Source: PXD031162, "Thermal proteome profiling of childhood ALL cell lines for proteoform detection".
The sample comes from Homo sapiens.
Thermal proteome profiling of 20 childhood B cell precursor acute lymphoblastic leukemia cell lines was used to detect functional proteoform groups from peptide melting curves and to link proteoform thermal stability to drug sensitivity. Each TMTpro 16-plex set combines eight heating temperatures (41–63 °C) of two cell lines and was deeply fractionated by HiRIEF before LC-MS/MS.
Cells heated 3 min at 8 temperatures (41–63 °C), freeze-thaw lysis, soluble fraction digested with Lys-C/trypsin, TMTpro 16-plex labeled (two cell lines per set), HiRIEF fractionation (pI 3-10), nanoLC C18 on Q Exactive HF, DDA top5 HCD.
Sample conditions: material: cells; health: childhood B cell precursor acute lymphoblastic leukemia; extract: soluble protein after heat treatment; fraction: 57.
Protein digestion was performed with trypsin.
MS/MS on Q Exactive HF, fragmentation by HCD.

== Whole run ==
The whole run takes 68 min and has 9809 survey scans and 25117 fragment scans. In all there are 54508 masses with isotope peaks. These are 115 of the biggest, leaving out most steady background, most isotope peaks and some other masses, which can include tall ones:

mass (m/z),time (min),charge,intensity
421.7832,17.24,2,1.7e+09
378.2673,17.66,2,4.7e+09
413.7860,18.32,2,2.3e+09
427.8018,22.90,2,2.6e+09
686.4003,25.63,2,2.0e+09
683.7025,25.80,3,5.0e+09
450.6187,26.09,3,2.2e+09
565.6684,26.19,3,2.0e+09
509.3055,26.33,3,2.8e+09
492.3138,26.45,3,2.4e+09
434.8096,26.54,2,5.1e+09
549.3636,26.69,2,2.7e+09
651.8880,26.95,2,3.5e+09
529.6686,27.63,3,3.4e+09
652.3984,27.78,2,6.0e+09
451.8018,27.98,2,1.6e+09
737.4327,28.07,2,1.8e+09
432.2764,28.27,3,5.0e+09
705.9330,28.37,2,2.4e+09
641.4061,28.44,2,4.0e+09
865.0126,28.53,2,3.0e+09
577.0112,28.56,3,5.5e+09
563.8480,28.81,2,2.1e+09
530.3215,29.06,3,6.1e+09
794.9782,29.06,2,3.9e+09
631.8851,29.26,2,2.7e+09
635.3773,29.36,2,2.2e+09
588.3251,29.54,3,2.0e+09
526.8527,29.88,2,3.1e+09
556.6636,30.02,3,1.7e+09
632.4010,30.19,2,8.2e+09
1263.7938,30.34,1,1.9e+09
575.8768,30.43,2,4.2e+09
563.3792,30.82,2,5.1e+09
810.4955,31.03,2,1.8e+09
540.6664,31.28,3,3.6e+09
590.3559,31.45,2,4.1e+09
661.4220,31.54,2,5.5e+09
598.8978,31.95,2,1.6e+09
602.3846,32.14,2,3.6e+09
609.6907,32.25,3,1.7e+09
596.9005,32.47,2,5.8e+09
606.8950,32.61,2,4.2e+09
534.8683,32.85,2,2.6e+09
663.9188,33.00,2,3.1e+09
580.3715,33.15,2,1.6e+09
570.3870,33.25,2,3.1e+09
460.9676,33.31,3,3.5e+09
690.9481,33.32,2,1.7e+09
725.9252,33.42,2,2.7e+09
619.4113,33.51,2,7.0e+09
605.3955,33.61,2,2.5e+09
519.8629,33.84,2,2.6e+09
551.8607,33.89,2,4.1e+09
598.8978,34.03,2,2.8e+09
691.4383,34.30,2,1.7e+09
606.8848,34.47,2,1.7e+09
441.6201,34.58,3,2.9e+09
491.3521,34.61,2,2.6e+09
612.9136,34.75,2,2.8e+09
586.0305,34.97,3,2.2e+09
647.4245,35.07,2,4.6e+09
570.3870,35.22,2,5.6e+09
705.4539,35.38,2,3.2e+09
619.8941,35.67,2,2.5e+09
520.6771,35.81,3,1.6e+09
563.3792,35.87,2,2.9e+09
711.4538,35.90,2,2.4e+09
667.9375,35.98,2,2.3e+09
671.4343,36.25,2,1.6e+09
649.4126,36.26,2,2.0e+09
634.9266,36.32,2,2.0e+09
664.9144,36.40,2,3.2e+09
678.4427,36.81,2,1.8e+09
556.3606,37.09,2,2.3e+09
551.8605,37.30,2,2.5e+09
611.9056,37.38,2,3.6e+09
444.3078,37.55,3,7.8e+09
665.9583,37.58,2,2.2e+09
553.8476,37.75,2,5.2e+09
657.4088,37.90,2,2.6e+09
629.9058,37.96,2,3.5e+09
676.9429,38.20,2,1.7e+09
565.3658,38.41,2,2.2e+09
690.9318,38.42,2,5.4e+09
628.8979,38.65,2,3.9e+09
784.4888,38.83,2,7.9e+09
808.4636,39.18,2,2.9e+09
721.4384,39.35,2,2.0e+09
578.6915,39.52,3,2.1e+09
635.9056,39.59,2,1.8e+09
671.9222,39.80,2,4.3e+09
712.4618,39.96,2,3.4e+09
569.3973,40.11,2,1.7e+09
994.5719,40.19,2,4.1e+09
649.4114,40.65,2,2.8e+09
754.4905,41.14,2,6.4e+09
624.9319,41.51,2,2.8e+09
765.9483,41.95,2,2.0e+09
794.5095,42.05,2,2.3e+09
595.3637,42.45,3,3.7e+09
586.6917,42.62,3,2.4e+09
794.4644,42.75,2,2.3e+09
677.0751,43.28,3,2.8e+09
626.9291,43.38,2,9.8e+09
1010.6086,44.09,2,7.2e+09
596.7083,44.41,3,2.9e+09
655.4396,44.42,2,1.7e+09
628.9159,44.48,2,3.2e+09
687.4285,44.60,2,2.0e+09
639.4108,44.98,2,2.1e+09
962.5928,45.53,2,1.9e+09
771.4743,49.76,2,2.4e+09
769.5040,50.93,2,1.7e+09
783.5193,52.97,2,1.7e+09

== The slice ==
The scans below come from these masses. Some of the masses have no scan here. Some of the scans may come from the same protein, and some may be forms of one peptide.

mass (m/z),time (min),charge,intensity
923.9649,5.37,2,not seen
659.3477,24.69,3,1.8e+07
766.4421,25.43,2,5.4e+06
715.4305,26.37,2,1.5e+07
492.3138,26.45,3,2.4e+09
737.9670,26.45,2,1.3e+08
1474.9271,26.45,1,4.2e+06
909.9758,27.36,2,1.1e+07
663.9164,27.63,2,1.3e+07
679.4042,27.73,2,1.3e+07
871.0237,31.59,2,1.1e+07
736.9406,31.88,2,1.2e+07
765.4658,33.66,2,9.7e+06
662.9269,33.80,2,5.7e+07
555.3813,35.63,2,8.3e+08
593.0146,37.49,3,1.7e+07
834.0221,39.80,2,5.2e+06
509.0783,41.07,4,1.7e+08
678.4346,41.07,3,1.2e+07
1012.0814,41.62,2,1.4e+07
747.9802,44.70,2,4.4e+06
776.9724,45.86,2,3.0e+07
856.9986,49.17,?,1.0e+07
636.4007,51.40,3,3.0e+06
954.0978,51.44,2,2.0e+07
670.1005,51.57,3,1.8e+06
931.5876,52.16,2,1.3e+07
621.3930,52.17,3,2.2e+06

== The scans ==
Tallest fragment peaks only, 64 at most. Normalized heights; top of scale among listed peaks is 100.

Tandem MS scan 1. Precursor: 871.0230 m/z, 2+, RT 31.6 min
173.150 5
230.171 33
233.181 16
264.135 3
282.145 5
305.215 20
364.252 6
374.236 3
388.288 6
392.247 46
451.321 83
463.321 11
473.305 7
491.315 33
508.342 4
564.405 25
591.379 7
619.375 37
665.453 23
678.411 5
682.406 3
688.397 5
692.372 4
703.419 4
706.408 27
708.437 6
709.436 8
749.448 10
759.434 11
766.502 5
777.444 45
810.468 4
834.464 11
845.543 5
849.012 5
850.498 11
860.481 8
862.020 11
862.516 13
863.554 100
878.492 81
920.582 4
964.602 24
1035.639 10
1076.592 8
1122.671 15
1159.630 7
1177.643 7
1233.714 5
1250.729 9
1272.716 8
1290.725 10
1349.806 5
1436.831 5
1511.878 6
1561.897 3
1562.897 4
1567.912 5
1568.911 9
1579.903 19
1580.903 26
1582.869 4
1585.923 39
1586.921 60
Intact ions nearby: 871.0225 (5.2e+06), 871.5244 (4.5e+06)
Peak labels: y1 +K(+304.21) 451.321, y2 +I 564.405, y3 +T 665.453, y4 +T 766.502, y5 +P 863.554, y6 +T 964.602, y7 +A 1035.639, y8 +S 1122.671, y9 +Q 1250.729, y10 +V 1349.806, b1 +(+304.21)-S 392.247, b2 +V 491.315, b3 +Q 619.375, b4 +S 706.408, b5 +A 777.444, b6 +T 878.492, b8 +PT 1076.592, b9 +T 1177.643, b10 +I 1290.725, y5-H2O 845.543, y9-NH3 1233.714, b2-H2O 473.305, b4-H2O 688.397, b5-H2O 759.434, b6-H2O 860.481, b9-H2O 1159.630, b10-H2O 1272.716, a1 364.252, a2 463.321, a3 591.379, a4 678.411, a5 749.448, a6 850.498, prec-H2O^2 862.020, prec-NH3^2 862.516, whole tag 305.215
Best hit: (+304.21)-SVQSATPTTIK(+304.21)
Estimated confidence: 99%
From: GA-binding protein alpha chain (GABPA, Q06546)

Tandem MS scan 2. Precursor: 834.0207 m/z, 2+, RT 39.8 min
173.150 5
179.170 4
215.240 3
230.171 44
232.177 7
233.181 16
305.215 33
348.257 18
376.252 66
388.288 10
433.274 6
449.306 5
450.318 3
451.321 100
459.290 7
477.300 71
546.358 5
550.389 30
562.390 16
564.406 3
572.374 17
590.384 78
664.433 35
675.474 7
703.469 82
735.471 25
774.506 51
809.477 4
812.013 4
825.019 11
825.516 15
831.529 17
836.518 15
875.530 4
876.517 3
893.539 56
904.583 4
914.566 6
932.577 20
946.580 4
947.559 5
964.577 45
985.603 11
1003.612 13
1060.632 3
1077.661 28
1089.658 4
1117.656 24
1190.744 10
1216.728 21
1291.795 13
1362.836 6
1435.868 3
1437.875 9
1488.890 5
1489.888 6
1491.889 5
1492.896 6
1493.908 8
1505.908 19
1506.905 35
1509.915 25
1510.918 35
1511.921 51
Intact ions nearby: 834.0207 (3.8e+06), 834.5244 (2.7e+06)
Peak labels: y1 +K(+304.21) 451.321, y2 +V 550.389, y3 +N 664.433, y4 +A 735.471, y5 +T 836.518, y6 +G 893.539, y7 +A 964.577, y8 +L 1077.661, y9 +I 1190.744, y10 +T 1291.795, b1 +(+304.21)-A 376.252, b2 +T 477.300, b3 +I 590.384, b4 +L 703.469, b5 +A 774.506, b6 +G 831.529, b7 +T 932.577, b8 +A 1003.612, b9 +N 1117.656, b10 +V 1216.728, y6-H2O 875.530, y6-NH3 876.517, y8-NH3 1060.632, b2-H2O 459.290, b3-H2O 572.374, b7-H2O 914.566, b8-H2O 985.603, a1 348.257, a2 449.306, a3 562.390, a4 675.474, a7 904.583, a9 1089.658, prec-H2O^2 825.019, prec-NH3^2 825.516, whole tag 305.215
Best hit: (+304.21)-ATILAGTANVK(+304.21)
Estimated confidence: 99%
From: Golgin subfamily A member 5 (GOLGA5, Q8TBA6)

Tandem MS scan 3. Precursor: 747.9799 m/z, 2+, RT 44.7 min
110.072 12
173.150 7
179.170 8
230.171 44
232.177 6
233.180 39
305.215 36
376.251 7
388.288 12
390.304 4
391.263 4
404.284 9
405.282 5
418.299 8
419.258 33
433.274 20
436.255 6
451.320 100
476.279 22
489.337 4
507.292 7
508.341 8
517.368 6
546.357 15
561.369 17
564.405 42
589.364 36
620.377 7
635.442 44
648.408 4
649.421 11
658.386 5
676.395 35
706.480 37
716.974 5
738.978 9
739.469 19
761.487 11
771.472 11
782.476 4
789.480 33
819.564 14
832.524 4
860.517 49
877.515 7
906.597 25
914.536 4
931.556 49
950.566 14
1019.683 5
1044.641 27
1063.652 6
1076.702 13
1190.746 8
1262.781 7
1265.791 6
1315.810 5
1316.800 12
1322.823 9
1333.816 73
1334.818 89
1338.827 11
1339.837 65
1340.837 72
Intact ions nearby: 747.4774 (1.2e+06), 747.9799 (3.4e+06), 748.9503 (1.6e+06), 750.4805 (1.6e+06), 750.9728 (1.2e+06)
Peak labels: y1 +K(+304.21) 451.320, y2 +L 564.405, y3 +A 635.442, y4 +A 706.480, y5 +L 819.564, y6 +S 906.597, y7 +L 1019.683, y8 +G 1076.702, b1 +(+304.21)-N 419.258, b2 +G 476.279, b3 +L 589.364, b4 +S 676.395, b5 +L 789.480, b6 +A 860.517, b7 +A 931.556, b8 +L 1044.641, b4-H2O 658.386, b5-H2O 771.472, b7-NH3 914.536, a1 391.263, a3 561.369, a5 761.487, a6 832.524, prec-H2O^2 738.978, prec-NH3^2 739.469, whole tag 305.215
Best hit: (+304.21)-NGLSLAALK(+304.21)
Estimated confidence: 99%
From: Histone H1.5 (H1-5, P16401)

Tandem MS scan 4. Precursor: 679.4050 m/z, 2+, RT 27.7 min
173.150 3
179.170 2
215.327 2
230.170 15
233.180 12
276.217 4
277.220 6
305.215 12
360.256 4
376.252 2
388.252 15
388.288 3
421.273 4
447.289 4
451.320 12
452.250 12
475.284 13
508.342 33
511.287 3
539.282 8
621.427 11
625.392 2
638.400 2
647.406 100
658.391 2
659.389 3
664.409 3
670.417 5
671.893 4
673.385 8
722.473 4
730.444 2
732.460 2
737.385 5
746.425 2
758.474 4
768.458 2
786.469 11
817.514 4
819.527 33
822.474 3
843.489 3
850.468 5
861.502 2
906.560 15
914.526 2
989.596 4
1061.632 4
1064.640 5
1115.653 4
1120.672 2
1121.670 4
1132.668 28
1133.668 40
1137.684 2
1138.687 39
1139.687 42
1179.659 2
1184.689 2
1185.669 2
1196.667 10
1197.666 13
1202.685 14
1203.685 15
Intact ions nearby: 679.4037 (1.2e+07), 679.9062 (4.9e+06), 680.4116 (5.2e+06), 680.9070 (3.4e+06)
Peak labels: y1 +K(+304.21) 451.320, y2 +G 508.342, y3 +I 621.427, y4 +T 722.473, y5 +P 819.527, y6 +S 906.560, b1 +(+304.21)-M(+15.99) 452.250, b2 +S 539.282, b4 +PT 737.385, b5 +I 850.468, b2-CH4SO 475.284, b4-CH4SO 673.385, b5-CH4SO 786.469, b6-CH4SO 843.489, a2 511.287, a5 822.474, prec-CH4SO^2 647.406, whole tag 305.215
Best hit: (+304.21)-M(+15.99)SPTIGK(+304.21)
Estimated confidence: 99%
From: Exosome RNA helicase MTR4 (MTREX, P42285)

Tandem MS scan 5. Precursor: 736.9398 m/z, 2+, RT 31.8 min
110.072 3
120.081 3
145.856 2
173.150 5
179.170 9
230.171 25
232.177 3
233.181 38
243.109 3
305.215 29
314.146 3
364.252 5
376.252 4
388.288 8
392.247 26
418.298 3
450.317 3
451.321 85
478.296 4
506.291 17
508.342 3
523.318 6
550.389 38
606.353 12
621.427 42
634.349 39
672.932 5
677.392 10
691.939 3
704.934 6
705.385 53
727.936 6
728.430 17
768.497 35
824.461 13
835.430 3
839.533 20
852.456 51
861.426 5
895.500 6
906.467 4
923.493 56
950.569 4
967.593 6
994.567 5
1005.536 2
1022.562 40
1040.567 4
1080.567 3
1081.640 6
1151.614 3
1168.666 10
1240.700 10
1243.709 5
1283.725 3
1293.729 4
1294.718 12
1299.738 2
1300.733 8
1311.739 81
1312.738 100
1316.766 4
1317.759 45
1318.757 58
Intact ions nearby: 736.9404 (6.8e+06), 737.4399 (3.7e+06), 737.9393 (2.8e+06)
Peak labels: y1 +K(+304.21) 451.321, y2 +V 550.389, y3 +A 621.427, y4 +F 768.497, y5 +A 839.533, y6 +Q 967.593, y7 +N 1081.640, b1 +(+304.21)-S 392.247, b2 +N 506.291, b3 +Q 634.349, b4 +A 705.385, b5 +F 852.456, b6 +A 923.493, b7 +V 1022.562, y6-NH3 950.569, b5-NH3 835.430, b6-NH3 906.467, b7-NH3 1005.536, a1 364.252, a2 478.296, a3 606.353, a4 677.392, a5 824.461, a6 895.500, a7 994.567, prec-H2O^2 727.936, prec-NH3^2 728.430, int NQ 243.109, int NQA 314.146, immonium F 120.081, whole tag 305.215
Best hit: (+304.21)-SNQAFAVK(+304.21)
Estimated confidence: 99%
From: Ribosomal protein S6 kinase alpha-5 (RPS6KA5, O75582)

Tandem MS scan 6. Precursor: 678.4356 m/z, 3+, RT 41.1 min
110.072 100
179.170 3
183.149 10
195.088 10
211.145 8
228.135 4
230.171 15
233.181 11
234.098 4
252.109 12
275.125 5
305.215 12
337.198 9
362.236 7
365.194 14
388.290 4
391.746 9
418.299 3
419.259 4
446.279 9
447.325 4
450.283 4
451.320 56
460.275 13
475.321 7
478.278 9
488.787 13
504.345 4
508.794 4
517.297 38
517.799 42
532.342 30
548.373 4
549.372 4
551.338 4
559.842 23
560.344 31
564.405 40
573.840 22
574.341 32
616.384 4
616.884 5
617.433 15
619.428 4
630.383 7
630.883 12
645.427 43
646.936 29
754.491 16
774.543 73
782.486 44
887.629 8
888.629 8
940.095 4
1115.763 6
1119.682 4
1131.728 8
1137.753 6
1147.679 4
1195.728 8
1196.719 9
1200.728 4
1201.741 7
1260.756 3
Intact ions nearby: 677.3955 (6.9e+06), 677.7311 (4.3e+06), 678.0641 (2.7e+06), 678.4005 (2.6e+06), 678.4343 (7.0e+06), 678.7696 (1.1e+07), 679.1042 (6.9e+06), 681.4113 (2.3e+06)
Peak labels: y1 +K(+304.21) 451.320, y2 +L 564.405, y4 +PI 774.543, y5 +L 887.629, b1 +(+304.21)-G 362.236, b2 +I 475.321, b3 +G 532.342, b4 +I 645.427, b5 +H 782.486, b5^2 391.746, b6^2 +H 460.275, b7^2 +G 488.787, b8^2 +G 517.297, b9^2 +L 573.840, b10^2 +L 630.383, y8-NH3^2 549.372, a2 447.325, a3 504.345, a4 617.433, a5 754.491, int LP-CO 183.149, int HG 195.088, int LP 211.145, int GGL 228.135, int HGG 252.109, int HH 275.125, int HGGL 365.194, immonium H 110.072, whole tag 305.215, b8^2 iso1 517.799, y5 iso1 888.629
Best hit: (+304.21)-GIGIHHGGLLPILK(+304.21)
Estimated confidence: 99%
From: Exosome RNA helicase MTR4 (MTREX, P42285)

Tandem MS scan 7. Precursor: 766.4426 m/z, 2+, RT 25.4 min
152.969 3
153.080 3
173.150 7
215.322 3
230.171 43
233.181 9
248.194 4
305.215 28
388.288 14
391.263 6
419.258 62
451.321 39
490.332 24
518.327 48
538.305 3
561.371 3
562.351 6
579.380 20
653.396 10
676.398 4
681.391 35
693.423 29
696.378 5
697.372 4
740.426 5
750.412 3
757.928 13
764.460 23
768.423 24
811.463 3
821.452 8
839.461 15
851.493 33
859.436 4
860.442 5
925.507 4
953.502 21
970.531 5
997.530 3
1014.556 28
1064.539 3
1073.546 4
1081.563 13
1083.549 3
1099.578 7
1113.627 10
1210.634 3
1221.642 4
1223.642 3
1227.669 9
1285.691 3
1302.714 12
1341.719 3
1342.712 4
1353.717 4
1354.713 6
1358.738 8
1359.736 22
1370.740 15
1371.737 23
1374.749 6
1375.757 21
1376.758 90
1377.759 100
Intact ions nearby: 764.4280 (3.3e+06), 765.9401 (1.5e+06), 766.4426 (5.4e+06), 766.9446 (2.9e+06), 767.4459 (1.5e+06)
Peak labels: y1 +K(+304.21) 451.321, y2 +Q 579.380, y3 +N 693.423, y4 +A 764.460, y5 +S 851.493, y6 +Y 1014.556, y7 +V 1113.627, b1 +(+304.21)-N 419.258, b2 +V 518.327, b3 +Y 681.391, b4 +S 768.423, b5 +A 839.461, b6 +N 953.502, b7 +Q 1081.563, y2-H2O 561.371, y2-NH3 562.351, y3-NH3 676.398, y6-NH3 997.530, b4-H2O 750.412, b5-H2O 821.452, b7-NH3 1064.539, a1 391.263, a2 490.332, a3 653.396, a4 740.426, a5 811.463, a6 925.507, prec-NH3^2 757.928, whole tag 305.215
Best hit: (+304.21)-NVYSANQK(+304.21)
Estimated confidence: 99%
From: Perilipin-2 (PLIN2, Q99541)

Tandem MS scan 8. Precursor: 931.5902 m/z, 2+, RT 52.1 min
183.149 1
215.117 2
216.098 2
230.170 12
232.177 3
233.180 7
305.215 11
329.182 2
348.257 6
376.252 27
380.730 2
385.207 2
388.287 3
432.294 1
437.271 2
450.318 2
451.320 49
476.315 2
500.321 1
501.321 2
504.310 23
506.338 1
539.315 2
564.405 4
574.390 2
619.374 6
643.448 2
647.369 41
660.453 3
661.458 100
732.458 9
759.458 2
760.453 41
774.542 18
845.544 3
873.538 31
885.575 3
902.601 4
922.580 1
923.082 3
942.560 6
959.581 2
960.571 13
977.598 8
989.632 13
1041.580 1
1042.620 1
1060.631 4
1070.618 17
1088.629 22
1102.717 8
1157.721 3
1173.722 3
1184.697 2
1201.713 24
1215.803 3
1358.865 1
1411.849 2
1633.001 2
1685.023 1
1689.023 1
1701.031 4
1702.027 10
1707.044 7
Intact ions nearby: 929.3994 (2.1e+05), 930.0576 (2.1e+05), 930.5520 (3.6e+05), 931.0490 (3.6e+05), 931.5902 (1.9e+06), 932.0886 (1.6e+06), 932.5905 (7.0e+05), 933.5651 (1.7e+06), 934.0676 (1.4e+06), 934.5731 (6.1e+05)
Peak labels: y1 +K(+304.21) 451.320, y2 +I 564.405, y3 +P 661.458, y4 +L 774.542, y5 +Q 902.601, y6 +S 989.632, y7 +L 1102.717, y8 +I 1215.803, y9 +E(+14.02) 1358.865, b1 +(+304.21)-A 376.252, b2 +Q 504.310, b3 +E(+14.02) 647.369, b4 +I 760.453, b5 +L 873.538, b6 +S 960.571, b7 +Q 1088.629, b8 +L 1201.713, b10 +PI 1411.849, y3-H2O 643.448, y5-NH3 885.575, b6-H2O 942.560, b7-H2O 1070.618, b8-NH3 1184.697, a1 348.257, a2 476.315, a3 619.374, a4 732.458, a5 845.544, a7 1060.631, a8 1173.722, prec-H2O^2 922.580, int SQ 216.098, int LSQ 329.182, int QE(+14.02)I 385.207, whole tag 305.215
Best hit: (+304.21)-AQE(+14.02)ILSQLPIK(+304.21)
Estimated confidence: 90%
From: Glutaredoxin-1 (GLRX, P35754)

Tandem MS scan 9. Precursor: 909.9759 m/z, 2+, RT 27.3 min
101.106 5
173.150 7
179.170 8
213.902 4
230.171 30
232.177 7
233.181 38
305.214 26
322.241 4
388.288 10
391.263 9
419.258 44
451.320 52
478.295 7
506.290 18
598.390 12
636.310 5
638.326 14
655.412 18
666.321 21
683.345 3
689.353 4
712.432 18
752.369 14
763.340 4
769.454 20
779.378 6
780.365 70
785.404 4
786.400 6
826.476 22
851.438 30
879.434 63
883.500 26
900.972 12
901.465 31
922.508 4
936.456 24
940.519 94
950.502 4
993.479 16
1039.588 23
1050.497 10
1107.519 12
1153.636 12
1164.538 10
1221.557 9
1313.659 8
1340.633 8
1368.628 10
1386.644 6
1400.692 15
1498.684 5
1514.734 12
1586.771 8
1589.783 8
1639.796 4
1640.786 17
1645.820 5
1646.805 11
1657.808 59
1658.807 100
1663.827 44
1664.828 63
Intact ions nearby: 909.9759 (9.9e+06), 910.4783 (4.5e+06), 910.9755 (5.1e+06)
Peak labels: y1 +K(+304.21) 451.320, y2 +F 598.390, y3 +G 655.412, y4 +G 712.432, y5 +G 769.454, y6 +G 826.476, y7 +G 883.500, y8 +G 940.519, y9 +V 1039.588, y10 +N 1153.636, y11 +C(+57.02) 1313.659, y12 +S 1400.692, b1 +(+304.21)-N 419.258, b2 +S 506.290, b3 +C(+57.02) 666.321, b4 +N 780.365, b5 +V 879.434, b6 +G 936.456, b7 +G 993.479, b8 +G 1050.497, b9 +G 1107.519, b10 +G 1164.538, b11 +G 1221.557, b12 +F 1368.628, b4-NH3 763.340, a1 391.263, a2 478.295, a3 638.326, a4 752.369, a5 851.438, a12 1340.633, prec-H2O^2 900.972, prec-NH3^2 901.465, whole tag 305.214
Best hit: (+304.21)-NSC(+57.02)NVGGGGGGFK(+304.21)
Estimated confidence: 99%
From: 7SK snRNA methylphosphate capping enzyme (MEPCE, Q7L2J0)

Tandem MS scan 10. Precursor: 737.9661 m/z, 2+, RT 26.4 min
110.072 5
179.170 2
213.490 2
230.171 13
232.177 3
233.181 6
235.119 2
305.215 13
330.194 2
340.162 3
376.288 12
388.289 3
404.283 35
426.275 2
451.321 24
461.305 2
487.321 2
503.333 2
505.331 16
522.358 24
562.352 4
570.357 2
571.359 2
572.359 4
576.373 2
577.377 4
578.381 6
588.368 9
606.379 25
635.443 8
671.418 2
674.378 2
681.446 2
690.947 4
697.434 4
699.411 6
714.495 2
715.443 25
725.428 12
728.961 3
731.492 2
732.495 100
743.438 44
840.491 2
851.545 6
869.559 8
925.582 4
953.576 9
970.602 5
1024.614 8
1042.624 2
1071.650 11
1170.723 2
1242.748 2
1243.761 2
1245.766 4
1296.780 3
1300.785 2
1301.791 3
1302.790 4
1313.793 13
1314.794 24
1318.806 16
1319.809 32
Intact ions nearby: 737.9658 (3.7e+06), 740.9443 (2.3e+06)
Peak labels: y1 +K(+304.21) 451.321, y2 +A 522.358, y3 +L 635.443, y4 +P 732.495, y5 +H 869.559, y6 +T 970.602, y7 +T 1071.650, b1 +(+304.21)-V 404.283, b2 +T 505.331, b3 +T 606.379, b4 +H 743.438, b5 +P 840.491, b6 +L 953.576, b7 +A 1024.614, b2-H2O 487.321, b3-H2O 588.368, b4-H2O 725.428, a1 376.288, a3 578.381, a4 715.443, a6 925.582, prec-H2O^2 728.961, int HP 235.119, int TTH 340.162, immonium H 110.072, whole tag 305.215
Best hit: (+304.21)-VTTHPLAK(+304.21)
Estimated confidence: 99%
From: Parkinson disease protein 7 (PARK7, Q99497)

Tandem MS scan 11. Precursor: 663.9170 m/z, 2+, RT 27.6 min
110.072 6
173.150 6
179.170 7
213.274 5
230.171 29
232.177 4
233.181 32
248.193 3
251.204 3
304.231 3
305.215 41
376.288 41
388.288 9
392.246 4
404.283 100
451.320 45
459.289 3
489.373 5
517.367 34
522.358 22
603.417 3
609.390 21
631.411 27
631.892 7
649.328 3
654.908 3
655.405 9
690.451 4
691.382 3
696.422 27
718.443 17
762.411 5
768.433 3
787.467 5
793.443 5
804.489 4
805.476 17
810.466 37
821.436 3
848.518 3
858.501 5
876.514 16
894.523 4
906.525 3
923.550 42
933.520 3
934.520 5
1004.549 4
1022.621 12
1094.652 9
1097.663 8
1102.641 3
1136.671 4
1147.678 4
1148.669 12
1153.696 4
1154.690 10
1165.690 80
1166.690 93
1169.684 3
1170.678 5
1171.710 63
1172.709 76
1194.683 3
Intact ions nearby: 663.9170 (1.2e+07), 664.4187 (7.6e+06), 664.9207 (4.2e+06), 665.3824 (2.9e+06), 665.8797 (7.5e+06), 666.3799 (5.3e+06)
Peak labels: y1 +K(+304.21) 451.320, y2 +A 522.358, y3 +S 609.390, y4 +S 696.422, y5 +N 810.466, y6 +I 923.550, b1 +(+304.21)-V 404.283, b2 +I 517.367, b3 +N 631.411, b4 +S 718.443, b5 +S 805.476, b6 +A 876.514, y5-NH3 793.443, y6-NH3 906.525, b5-H2O 787.467, b6-H2O 858.501, a1 376.288, a2 489.373, a3 603.417, a4 690.451, a6 848.518, prec-H2O^2 654.908, prec-NH3^2 655.405, whole tag 305.215
Best hit: (+304.21)-VINSSAK(+304.21)
Estimated confidence: 85%
Next best: (+304.21)-VLNSSAK(+304.21) [15%]
Leucine and isoleucine cannot be told apart here.
From: GA-binding protein alpha chain (GABPA, Q06546) (or a close relative)

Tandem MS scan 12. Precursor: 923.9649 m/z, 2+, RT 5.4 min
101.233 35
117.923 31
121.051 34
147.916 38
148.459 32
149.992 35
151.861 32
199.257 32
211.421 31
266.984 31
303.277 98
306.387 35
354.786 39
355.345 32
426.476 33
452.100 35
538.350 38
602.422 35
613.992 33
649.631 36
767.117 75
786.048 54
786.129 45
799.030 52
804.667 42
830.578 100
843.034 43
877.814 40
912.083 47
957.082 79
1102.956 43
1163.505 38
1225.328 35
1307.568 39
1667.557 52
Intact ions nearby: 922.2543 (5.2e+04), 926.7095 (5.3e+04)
Peak labels: nothing assigned
Best hit: unassigned

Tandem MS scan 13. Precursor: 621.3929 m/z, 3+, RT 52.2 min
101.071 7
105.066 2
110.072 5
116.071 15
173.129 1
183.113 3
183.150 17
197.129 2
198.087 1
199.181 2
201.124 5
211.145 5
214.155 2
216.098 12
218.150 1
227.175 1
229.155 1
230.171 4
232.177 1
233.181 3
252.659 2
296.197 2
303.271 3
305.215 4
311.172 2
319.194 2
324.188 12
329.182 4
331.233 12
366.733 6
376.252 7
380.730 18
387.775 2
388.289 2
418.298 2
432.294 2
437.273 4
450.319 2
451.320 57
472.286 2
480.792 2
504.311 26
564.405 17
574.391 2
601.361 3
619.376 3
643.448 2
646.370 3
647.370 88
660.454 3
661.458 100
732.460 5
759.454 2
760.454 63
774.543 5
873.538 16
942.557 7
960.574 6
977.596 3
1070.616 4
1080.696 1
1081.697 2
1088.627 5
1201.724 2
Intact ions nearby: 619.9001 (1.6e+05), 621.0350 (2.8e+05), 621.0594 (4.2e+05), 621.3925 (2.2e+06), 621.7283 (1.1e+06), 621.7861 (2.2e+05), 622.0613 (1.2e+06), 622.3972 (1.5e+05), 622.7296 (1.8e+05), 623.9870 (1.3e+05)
Same neutral mass as scan 8, in a different charge state and at about the same time. Shared peaks include that scan's b5, b6, b7, b8, y1, y2, y3 and y4.
Peak labels: y1 +K(+304.21) 451.320, y2 +I 564.405, y3 +P 661.458, y3^2 331.233, y4 +L 774.543, y4^2 387.775, b1 +(+304.21)-A 376.252, b2 +Q 504.311, b3 +E(+14.02) 647.370, b4 +I 760.454, b5 +L 873.538, b6 +S 960.574, b7 +Q 1088.627, b8 +L 1201.724, y3-H2O 643.448, b6-H2O 942.557, b7-H2O 1070.616, a3 619.376, a4 732.460, int LS-CO 173.129, int LS-H2O 183.113, int LP-CO 183.150, int SQ-H2O 198.087, int IL-CO 199.181, int LS 201.124, int LP 211.145, int SQ 216.098, int IL 227.175, int LSQ-H2O 311.172, int LSQ 329.182, immonium Q 101.071, whole tag 305.215
Best hit: (+304.21)-AQE(+14.02)ILSQLPIK(+304.21)
Estimated confidence: 90%
From: Glutaredoxin-1 (GLRX, P35754)

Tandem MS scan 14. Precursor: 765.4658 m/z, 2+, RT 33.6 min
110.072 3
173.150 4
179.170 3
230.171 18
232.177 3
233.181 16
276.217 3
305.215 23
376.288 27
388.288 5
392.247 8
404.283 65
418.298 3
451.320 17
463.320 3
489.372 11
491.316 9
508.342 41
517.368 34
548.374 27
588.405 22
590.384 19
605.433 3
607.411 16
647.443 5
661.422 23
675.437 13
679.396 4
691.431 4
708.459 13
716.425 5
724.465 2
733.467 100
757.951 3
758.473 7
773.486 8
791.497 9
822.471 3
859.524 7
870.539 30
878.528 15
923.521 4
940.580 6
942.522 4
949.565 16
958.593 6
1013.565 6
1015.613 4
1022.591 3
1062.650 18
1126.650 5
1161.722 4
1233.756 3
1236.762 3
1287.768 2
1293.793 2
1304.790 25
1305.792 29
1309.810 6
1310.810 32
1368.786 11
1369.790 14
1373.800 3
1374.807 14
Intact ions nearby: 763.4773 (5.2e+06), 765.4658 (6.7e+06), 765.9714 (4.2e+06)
Peak labels: y1 +K(+304.21) 451.320, y2 +G 508.342, y3 +V 607.411, y4 +T 708.459, y6 +SM(+15.99) 942.522, y7 +A 1013.565, y8 +I 1126.650, b1 +(+304.21)-V 404.283, b2 +I 517.368, b3 +A 588.405, b4 +S 675.437, b5 +M(+15.99) 822.471, b6 +T 923.521, b7 +V 1022.591, y2-NH3 491.316, y3-NH3 590.384, y4-NH3 691.431, y5-CH4SO 791.497, y6-CH4SO 878.528, y7-CH4SO 949.565, y8-CH4SO 1062.650, b6-CH4SO 859.524, b7-CH4SO 958.593, b8-CH4SO 1015.613, a1 376.288, a2 489.372, a4 647.443, prec-CH4SO^2 733.467, whole tag 305.215
Best hit: (+304.21)-VIASM(+15.99)TVGK(+304.21)
Estimated confidence: 99%
From: AP-1 complex subunit beta-1 (AP1B1, Q10567)
Probable co-eluting peptide: (+304.21)-SVVAPPGAPK(+304.21), charge 2, m/z 765.98; its peaks: y2 548.374, b4 661.422, b5 758.473, y5 773.486, y6 870.539

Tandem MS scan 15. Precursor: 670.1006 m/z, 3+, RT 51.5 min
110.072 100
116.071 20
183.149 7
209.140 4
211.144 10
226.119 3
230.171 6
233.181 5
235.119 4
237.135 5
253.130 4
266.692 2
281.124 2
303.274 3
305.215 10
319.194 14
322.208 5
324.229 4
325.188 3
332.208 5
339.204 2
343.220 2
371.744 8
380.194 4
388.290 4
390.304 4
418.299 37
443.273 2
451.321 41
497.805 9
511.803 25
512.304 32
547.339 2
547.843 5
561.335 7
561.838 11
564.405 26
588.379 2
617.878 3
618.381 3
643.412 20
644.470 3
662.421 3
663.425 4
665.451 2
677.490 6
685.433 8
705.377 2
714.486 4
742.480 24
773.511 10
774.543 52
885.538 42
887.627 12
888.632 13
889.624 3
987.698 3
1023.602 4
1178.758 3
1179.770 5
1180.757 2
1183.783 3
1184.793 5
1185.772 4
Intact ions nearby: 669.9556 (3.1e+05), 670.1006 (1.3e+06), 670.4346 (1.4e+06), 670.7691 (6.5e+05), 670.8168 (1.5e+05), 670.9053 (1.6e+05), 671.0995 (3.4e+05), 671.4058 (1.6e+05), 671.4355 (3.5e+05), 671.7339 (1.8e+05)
Peak labels: y1 +K(+304.21) 451.321, y2 +L 564.405, y3 +L 677.490, y4 +P 774.543, y5 +L 887.627, b1 +(+304.21)-L 418.299, b3 +PQ 643.412, b4 +V 742.480, b5 +E(+14.02) 885.538, b6^2 +H 511.803, b7^2 +V 561.335, b8^2 +L 617.878, a1 390.304, a4 714.486, int LP-CO 183.149, int HV-CO 209.140, int LP 211.144, int PQ 226.119, int HV 237.135, int E(+14.02)H-CO 253.130, int E(+14.02)H 281.124, int LPL 324.229, int PQV 325.188, int VE(+14.02)H 380.194, immonium H 110.072, whole tag 305.215, b8^2 iso1 618.381
Best hit: (+304.21)-LPQVE(+14.02)HVLPLLK(+304.21)
Estimated confidence: 90%
From: Exosome RNA helicase MTR4 (MTREX, P42285)

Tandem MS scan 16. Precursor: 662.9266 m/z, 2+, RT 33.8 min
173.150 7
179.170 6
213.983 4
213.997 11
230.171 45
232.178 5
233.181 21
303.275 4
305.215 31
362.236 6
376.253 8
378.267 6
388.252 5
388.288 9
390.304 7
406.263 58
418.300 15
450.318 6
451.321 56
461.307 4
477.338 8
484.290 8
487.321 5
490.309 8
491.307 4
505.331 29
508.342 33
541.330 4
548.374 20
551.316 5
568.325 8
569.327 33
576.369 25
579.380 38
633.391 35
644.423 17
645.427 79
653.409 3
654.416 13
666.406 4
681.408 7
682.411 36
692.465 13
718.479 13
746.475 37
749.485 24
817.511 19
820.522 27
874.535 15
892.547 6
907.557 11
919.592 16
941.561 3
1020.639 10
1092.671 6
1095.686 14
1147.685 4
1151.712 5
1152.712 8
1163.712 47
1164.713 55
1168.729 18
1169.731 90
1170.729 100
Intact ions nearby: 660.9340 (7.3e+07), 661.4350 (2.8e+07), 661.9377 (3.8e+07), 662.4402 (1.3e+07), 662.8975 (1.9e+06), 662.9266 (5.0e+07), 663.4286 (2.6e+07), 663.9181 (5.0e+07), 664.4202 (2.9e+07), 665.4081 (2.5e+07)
Peak labels: y1 +K(+304.21) 451.321, y2 +G 508.342, y3 +A 579.380, y4 +L 692.465, y5 +G 749.485, y6 +A 820.522, y7 +V 919.592, b1 +(+304.21)-T 406.263, b2 +V 505.331, b3 +A 576.369, b4 +G 633.391, b5 +L 746.475, b6 +A 817.511, b7 +G 874.535, b2-H2O 487.321, a1 378.267, a2 477.338, a3 548.374, a5 718.479, prec-NH3^2 654.416, whole tag 305.215
Best hit: (+304.21)-TVAGLAGK(+304.21)
Estimated confidence: 99%
From: Parkinson disease protein 7 (PARK7, Q99497)

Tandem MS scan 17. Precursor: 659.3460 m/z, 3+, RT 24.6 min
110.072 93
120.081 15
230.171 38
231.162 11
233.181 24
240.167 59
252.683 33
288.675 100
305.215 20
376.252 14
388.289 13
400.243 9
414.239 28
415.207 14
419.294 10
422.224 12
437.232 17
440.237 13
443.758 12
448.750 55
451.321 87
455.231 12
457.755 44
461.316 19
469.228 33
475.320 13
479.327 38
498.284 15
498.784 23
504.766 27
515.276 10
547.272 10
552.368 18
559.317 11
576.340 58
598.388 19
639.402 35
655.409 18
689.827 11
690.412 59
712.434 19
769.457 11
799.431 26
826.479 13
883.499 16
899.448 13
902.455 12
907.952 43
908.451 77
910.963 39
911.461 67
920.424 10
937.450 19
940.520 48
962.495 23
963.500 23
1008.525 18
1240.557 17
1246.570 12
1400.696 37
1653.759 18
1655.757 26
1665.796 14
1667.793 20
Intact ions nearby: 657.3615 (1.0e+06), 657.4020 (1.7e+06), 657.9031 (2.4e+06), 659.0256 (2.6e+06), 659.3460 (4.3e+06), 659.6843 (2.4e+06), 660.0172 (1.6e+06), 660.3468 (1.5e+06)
Against scan 9, this peptide measures about 157.08 Da heavier. The peaks in common include that scan's y2, y3, y4, y5, y6, y7, y8 and y12. Moved by the same mass: scan 9's b1 to 576.340 (b2 here), b4 to 937.450 (b5 here).
Peak labels: y1 +K(+304.21) 451.321, y2 +F 598.388, y3 +G 655.409, y4 +G 712.434, y5 +G 769.457, y6 +G 826.479, y7 +G 883.499, y8 +G 940.520, y12 1400.696, b1 +(+304.21)-R 461.316, b1^2 231.162, b2 +N(+0.98) 576.340, b2^2 288.675, b5 +SC(+57.02)N 937.450, b5^2 469.228, b7^2 +VG 547.272, b12^2 689.827, b2-NH3 559.317, b5-NH3 920.424, immonium F 120.081, whole tag 305.215
Best hit: (+304.21)-RN(+0.98)SC(+57.02)NVGGGGGGFK(+304.21)
Estimated confidence: 99%
From: 7SK snRNA methylphosphate capping enzyme (MEPCE, Q7L2J0)

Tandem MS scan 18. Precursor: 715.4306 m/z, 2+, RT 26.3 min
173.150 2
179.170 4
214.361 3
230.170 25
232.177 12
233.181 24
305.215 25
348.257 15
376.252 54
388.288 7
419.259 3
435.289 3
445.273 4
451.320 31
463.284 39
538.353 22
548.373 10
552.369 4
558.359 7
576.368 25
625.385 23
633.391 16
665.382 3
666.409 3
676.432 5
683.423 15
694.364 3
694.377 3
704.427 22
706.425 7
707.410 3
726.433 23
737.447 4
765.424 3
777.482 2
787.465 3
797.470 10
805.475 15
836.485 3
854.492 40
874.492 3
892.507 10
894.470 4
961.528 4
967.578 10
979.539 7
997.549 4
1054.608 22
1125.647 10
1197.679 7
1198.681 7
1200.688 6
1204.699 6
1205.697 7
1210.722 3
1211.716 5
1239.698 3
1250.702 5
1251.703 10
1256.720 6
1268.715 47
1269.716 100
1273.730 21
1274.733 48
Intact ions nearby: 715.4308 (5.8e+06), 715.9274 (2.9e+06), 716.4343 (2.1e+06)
Peak labels: y1 +K(+304.21) 451.320, y2 +S 538.353, y3 +S 625.385, y4 +T 726.433, y5 +A 797.470, y6 +G 854.492, y7 +I 967.578, y8 +S 1054.608, b1 +(+304.21)-A 376.252, b2 +S 463.284, b3 +I 576.368, b4 +G 633.391, b5 +A 704.427, b6 +T 805.475, b7 +S 892.507, b8 +S 979.539, y6-H2O 836.485, b2-H2O 445.273, b3-H2O 558.359, b6-H2O 787.465, b7-H2O 874.492, b8-H2O 961.528, a1 348.257, a2 435.289, a3 548.373, a5 676.432, a6 777.482, prec-H2O^2 706.425, whole tag 305.215
Best hit: (+304.21)-ASIGATSSK(+304.21)
Estimated confidence: 99%
From: Citramalyl-CoA lyase, mitochondrial (CLYBL, Q8N0X4)

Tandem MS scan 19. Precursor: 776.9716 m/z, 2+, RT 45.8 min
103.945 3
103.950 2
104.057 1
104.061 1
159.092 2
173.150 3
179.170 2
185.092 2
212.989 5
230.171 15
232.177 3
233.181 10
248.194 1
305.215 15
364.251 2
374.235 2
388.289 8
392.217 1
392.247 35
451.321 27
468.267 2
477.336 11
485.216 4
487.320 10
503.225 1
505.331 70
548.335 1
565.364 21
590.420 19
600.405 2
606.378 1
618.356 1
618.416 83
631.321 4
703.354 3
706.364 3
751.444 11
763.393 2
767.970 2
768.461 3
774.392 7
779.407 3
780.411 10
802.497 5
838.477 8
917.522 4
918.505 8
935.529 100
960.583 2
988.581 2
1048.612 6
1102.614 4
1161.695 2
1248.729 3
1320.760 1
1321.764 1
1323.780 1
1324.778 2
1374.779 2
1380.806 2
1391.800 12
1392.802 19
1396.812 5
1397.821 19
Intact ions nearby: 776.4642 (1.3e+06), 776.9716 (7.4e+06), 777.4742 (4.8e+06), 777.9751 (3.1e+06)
Peak labels: y1 +K(+304.21) 451.321, y2 +N 565.364, y3 +W 751.444, y4 +S 838.477, y5 +P 935.529, y5^2 468.267, y6 +I 1048.612, y7 +L 1161.695, b1 +(+304.21)-S 392.247, b2 +L 505.331, b3 +I 618.416, b5 +PS 802.497, b6 +W 988.581, b7 +N 1102.614, y2-NH3 548.335, y5-H2O 917.522, y5-NH3 918.505, b2-H2O 487.320, b3-H2O 600.405, a1 364.251, a2 477.336, a3 590.420, a6 960.583, prec-H2O^2 767.970, prec-NH3^2 768.461, int PS 185.092, int PSWN 485.216, immonium W 159.092, whole tag 305.215
Best hit: (+304.21)-SLIPSWNK(+304.21)
Estimated confidence: 99%
From: Prolyl 3-hydroxylase OGFOD1 (OGFOD1, Q8N543)

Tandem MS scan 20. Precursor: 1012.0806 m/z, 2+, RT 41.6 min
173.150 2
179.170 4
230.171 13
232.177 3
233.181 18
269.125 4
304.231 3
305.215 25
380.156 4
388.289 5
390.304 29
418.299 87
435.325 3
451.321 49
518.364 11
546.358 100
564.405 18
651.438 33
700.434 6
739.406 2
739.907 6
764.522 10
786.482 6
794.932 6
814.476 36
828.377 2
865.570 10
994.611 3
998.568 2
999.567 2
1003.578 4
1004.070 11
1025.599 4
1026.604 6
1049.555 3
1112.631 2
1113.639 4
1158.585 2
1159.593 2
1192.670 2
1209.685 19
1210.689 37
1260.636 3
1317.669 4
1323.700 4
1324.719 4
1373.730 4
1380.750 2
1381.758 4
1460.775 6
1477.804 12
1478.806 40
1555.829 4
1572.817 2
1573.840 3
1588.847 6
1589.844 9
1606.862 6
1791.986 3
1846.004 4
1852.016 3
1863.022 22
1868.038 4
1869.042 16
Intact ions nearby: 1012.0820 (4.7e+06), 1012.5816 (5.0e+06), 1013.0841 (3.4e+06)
Peak labels: y1 +K(+304.21) 451.321, y2 +L 564.405, y3 +S 651.438, y4 +L 764.522, y5 +T 865.570, y6 +C(+57.02) 1025.599, y7 +S 1112.631, y8 +P 1209.685, y10 +GN 1380.750, y11 +P 1477.804, y11^2 739.406, b1 +(+304.21)-I 418.299, b2 +Q 546.358, b4 +PG 700.434, b5 +N 814.476, b7 +PS 998.568, b8 +C(+57.02) 1158.585, y8-NH3 1192.670, y11-NH3 1460.775, y12-NH3 1588.847, a1 390.304, a2 518.364, a5 786.482, int PGN 269.125, whole tag 305.215, b7 iso1 999.567, b8 iso1 1159.593, y10 iso1 1381.758, y12-NH3 iso1 1589.844
Best hit: (+304.21)-IQPGNPSC(+57.02)TLSLK(+304.21)
Estimated confidence: 99%
From: a variant or close relative of AP-2 complex subunit beta (AP2B1, P63010)

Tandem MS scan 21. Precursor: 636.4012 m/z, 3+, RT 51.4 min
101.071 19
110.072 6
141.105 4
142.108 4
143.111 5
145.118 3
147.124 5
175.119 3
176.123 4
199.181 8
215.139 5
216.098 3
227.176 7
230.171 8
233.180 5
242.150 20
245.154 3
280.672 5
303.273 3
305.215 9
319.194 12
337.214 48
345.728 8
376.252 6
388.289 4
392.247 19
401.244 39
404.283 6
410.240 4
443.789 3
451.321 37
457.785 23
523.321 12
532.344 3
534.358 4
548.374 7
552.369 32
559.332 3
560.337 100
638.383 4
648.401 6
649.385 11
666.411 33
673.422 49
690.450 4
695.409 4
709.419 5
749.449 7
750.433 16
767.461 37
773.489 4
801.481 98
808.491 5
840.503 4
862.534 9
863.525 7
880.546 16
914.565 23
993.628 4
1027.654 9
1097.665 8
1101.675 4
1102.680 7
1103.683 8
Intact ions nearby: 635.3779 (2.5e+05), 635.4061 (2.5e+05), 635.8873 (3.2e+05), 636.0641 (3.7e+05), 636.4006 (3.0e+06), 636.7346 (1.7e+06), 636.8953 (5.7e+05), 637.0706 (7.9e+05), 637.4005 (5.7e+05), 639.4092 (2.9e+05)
Peak labels: y1 +K(+304.21) 451.321, y2 +T 552.369, y3 +N 666.411, y4 +T 767.461, y5 +L 880.546, y6 +L 993.628, b1 +(+304.21)-S 392.247, b3 +PA 560.337, b4 +L 673.422, b5 +Q 801.481, b6 +I 914.565, b7 +L 1027.654, y2-H2O 534.358, y3-H2O 648.401, y3-NH3 649.385, y4-H2O 749.449, y4-NH3 750.433, y5-H2O 862.534, y5-NH3 863.525, a3 532.344, a5 773.489, int IL-CO 199.181, int LT 215.139, int TN 216.098, int IL 227.176, int LQ 242.150, int PALQ 410.240, int PALQI 523.321, immonium Q 101.071, whole tag 305.215
Best hit: (+304.21)-SPALQILLTNTK(+304.21)
Estimated confidence: 99%
From: Mevalonate kinase (MVK, Q03426)

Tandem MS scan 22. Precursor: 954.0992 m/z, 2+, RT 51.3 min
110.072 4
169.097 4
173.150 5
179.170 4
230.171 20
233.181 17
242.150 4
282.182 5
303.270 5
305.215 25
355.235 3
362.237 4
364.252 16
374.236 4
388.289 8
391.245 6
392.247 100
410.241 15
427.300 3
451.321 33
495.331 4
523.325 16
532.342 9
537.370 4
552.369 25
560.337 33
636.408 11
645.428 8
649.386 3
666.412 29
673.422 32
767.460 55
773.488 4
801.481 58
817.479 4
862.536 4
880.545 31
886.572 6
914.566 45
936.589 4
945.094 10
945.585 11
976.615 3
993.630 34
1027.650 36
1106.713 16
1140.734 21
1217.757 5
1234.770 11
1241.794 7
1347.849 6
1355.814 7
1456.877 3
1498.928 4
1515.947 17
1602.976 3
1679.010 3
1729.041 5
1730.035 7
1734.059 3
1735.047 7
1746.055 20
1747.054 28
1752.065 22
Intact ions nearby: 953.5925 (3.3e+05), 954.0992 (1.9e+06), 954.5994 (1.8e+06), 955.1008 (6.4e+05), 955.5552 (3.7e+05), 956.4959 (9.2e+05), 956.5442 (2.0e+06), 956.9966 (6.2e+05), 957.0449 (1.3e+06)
The same neutral mass as scan 21, in a different charge state and at about the same time. The peaks in common include scan 21's b6, b7, y1, y2, y3, y4, y5 and y6.
Peak labels: y1 +K(+304.21) 451.321, y2 +T 552.369, y3 +N 666.412, y4 +T 767.460, y5 +L 880.545, y6 +L 993.630, y7 +I 1106.713, y8 +Q 1234.770, y9 +L 1347.849, y11 +PA 1515.947, b1 +(+304.21)-S 392.247, b3 +PA 560.337, b4 +L 673.422, b5 +Q 801.481, b6 +I 914.566, b7 +L 1027.650, b8 +L 1140.734, b10 +TN 1355.814, b11 +T 1456.877, y3-NH3 649.386, y5-H2O 862.536, y11-NH3 1498.928, a1 364.252, a3 532.342, a4 645.428, a5 773.488, a6 886.572, prec-H2O^2 945.094, prec-NH3^2 945.585, int PA 169.097, int LQ 242.150, int PAL 282.182, int LQI 355.235, int PALQ 410.241, int PALQI 523.325, int PALQIL 636.408, whole tag 305.215
Best hit: (+304.21)-SPALQILLTNTK(+304.21)
Estimated confidence: 99%
From: Mevalonate kinase (MVK, Q03426)

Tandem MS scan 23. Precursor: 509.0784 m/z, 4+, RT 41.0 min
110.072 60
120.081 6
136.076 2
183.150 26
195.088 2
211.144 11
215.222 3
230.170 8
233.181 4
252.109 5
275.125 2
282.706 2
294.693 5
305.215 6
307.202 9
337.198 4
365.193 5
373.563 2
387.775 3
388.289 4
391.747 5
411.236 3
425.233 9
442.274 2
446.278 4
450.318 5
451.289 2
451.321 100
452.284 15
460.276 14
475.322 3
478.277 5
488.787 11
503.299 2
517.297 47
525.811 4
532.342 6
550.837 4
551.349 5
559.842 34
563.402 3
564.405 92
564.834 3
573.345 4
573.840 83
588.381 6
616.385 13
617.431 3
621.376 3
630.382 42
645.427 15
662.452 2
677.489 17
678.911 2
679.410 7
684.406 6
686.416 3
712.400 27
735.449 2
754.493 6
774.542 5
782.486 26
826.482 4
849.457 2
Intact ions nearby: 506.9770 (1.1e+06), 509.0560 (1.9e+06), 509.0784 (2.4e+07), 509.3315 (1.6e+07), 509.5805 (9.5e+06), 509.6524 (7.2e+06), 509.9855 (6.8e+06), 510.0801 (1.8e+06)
The same neutral mass as scan 6, in a different charge state and at about the same time. The peaks in common include that scan's b6^2, b7^2, b8^2, b9^2, b10^2, y1, y2 and y4.
Peak labels: y1 +K(+304.21) 451.321, y2 +L 564.405, y2^2 282.706, y3 +I 677.489, y4 +P 774.542, y4^2 387.775, b2 +(+304.21)-GI 475.322, b3 +G 532.342, b4 +I 645.427, b5 +H 782.486, b5^2 391.747, b6^2 +H 460.276, b7^2 +G 488.787, b8^2 +G 517.297, b9^2 +L 573.840, b10^2 +L 630.382, b11^2 +P 678.911, b12^2 +I 735.449, b9-H2O^2 564.834, b10-H2O^2 621.376, a4 617.431, a5 754.493, int LP-CO 183.150, int HG 195.088, int LP 211.144, int HGG 252.109, int HH 275.125, int HGGL 365.193, immonium H 110.072, whole tag 305.215
Best hit: (+304.21)-GIGIHHGGLLPILK(+304.21)
Estimated confidence: 99%
From: Exosome RNA helicase MTR4 (MTREX, P42285)

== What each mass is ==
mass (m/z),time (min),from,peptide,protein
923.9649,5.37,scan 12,not assigned,-
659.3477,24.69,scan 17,(+304.21)-RN(+0.98)SC(+57.02)NVGGGGGGFK(+304.21),MEPCE
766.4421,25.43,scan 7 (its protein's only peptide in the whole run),(+304.21)-NVYSANQK(+304.21),PLIN2 (rests on one peptide)
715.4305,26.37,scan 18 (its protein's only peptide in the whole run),(+304.21)-ASIGATSSK(+304.21),CLYBL (rests on one peptide)
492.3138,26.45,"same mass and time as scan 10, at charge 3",(+304.21)-VTTHPLAK(+304.21),PARK7
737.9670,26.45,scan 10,(+304.21)-VTTHPLAK(+304.21),PARK7
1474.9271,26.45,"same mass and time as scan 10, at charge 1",(+304.21)-VTTHPLAK(+304.21),PARK7
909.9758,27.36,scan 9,(+304.21)-NSC(+57.02)NVGGGGGGFK(+304.21),MEPCE
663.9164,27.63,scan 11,(+304.21)-VINSSAK(+304.21),GABPA (or a close relative)
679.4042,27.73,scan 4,(+304.21)-M(+15.99)SPTIGK(+304.21),MTREX
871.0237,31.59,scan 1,(+304.21)-SVQSATPTTIK(+304.21),GABPA
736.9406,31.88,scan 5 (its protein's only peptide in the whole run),(+304.21)-SNQAFAVK(+304.21),RPS6KA5 (rests on one peptide)
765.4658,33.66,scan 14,(+304.21)-VIASM(+15.99)TVGK(+304.21),AP1B1
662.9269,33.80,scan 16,(+304.21)-TVAGLAGK(+304.21),PARK7
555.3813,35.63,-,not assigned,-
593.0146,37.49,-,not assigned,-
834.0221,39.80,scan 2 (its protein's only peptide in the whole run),(+304.21)-ATILAGTANVK(+304.21),GOLGA5 (rests on one peptide)
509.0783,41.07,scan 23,(+304.21)-GIGIHHGGLLPILK(+304.21),MTREX
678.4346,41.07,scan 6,(+304.21)-GIGIHHGGLLPILK(+304.21),MTREX
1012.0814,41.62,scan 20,(+304.21)-IQPGNPSC(+57.02)TLSLK(+304.21),a variant or close relative of AP2B1
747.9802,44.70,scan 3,(+304.21)-NGLSLAALK(+304.21),H1-5
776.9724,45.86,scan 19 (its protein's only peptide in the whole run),(+304.21)-SLIPSWNK(+304.21),OGFOD1 (rests on one peptide)
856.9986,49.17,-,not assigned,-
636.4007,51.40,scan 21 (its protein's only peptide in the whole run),(+304.21)-SPALQILLTNTK(+304.21),MVK (rests on one peptide)
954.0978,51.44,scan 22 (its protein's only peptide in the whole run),(+304.21)-SPALQILLTNTK(+304.21),MVK (rests on one peptide)
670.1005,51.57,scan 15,(+304.21)-LPQVE(+14.02)HVLPLLK(+304.21),MTREX
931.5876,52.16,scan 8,(+304.21)-AQE(+14.02)ILSQLPIK(+304.21),GLRX
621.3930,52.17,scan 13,(+304.21)-AQE(+14.02)ILSQLPIK(+304.21),GLRX

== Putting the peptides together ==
- Scans 1 and 11: 2 peptides of GA-binding protein alpha chain (GABPA, Q06546). These scans cover residues 275-292 of its 454 residues. 1 of the peptides could also come from a close relative.
- Scans 4, 6, 15 and 23: 3 peptides of Exosome RNA helicase MTR4 (MTREX, P42285). These scans cover residues 438-449, 451-464 and 543-549 of its 1042 residues.
- Scans 9 and 17: 2 peptides of 7SK snRNA methylphosphate capping enzyme (MEPCE, Q7L2J0). These scans cover residues 150-163 of its 689 residues.
- Scans 10 and 16: 2 peptides of Parkinson disease protein 7 (PARK7, Q99497). These scans cover residues 34-41 and 123-130 of its 189 residues.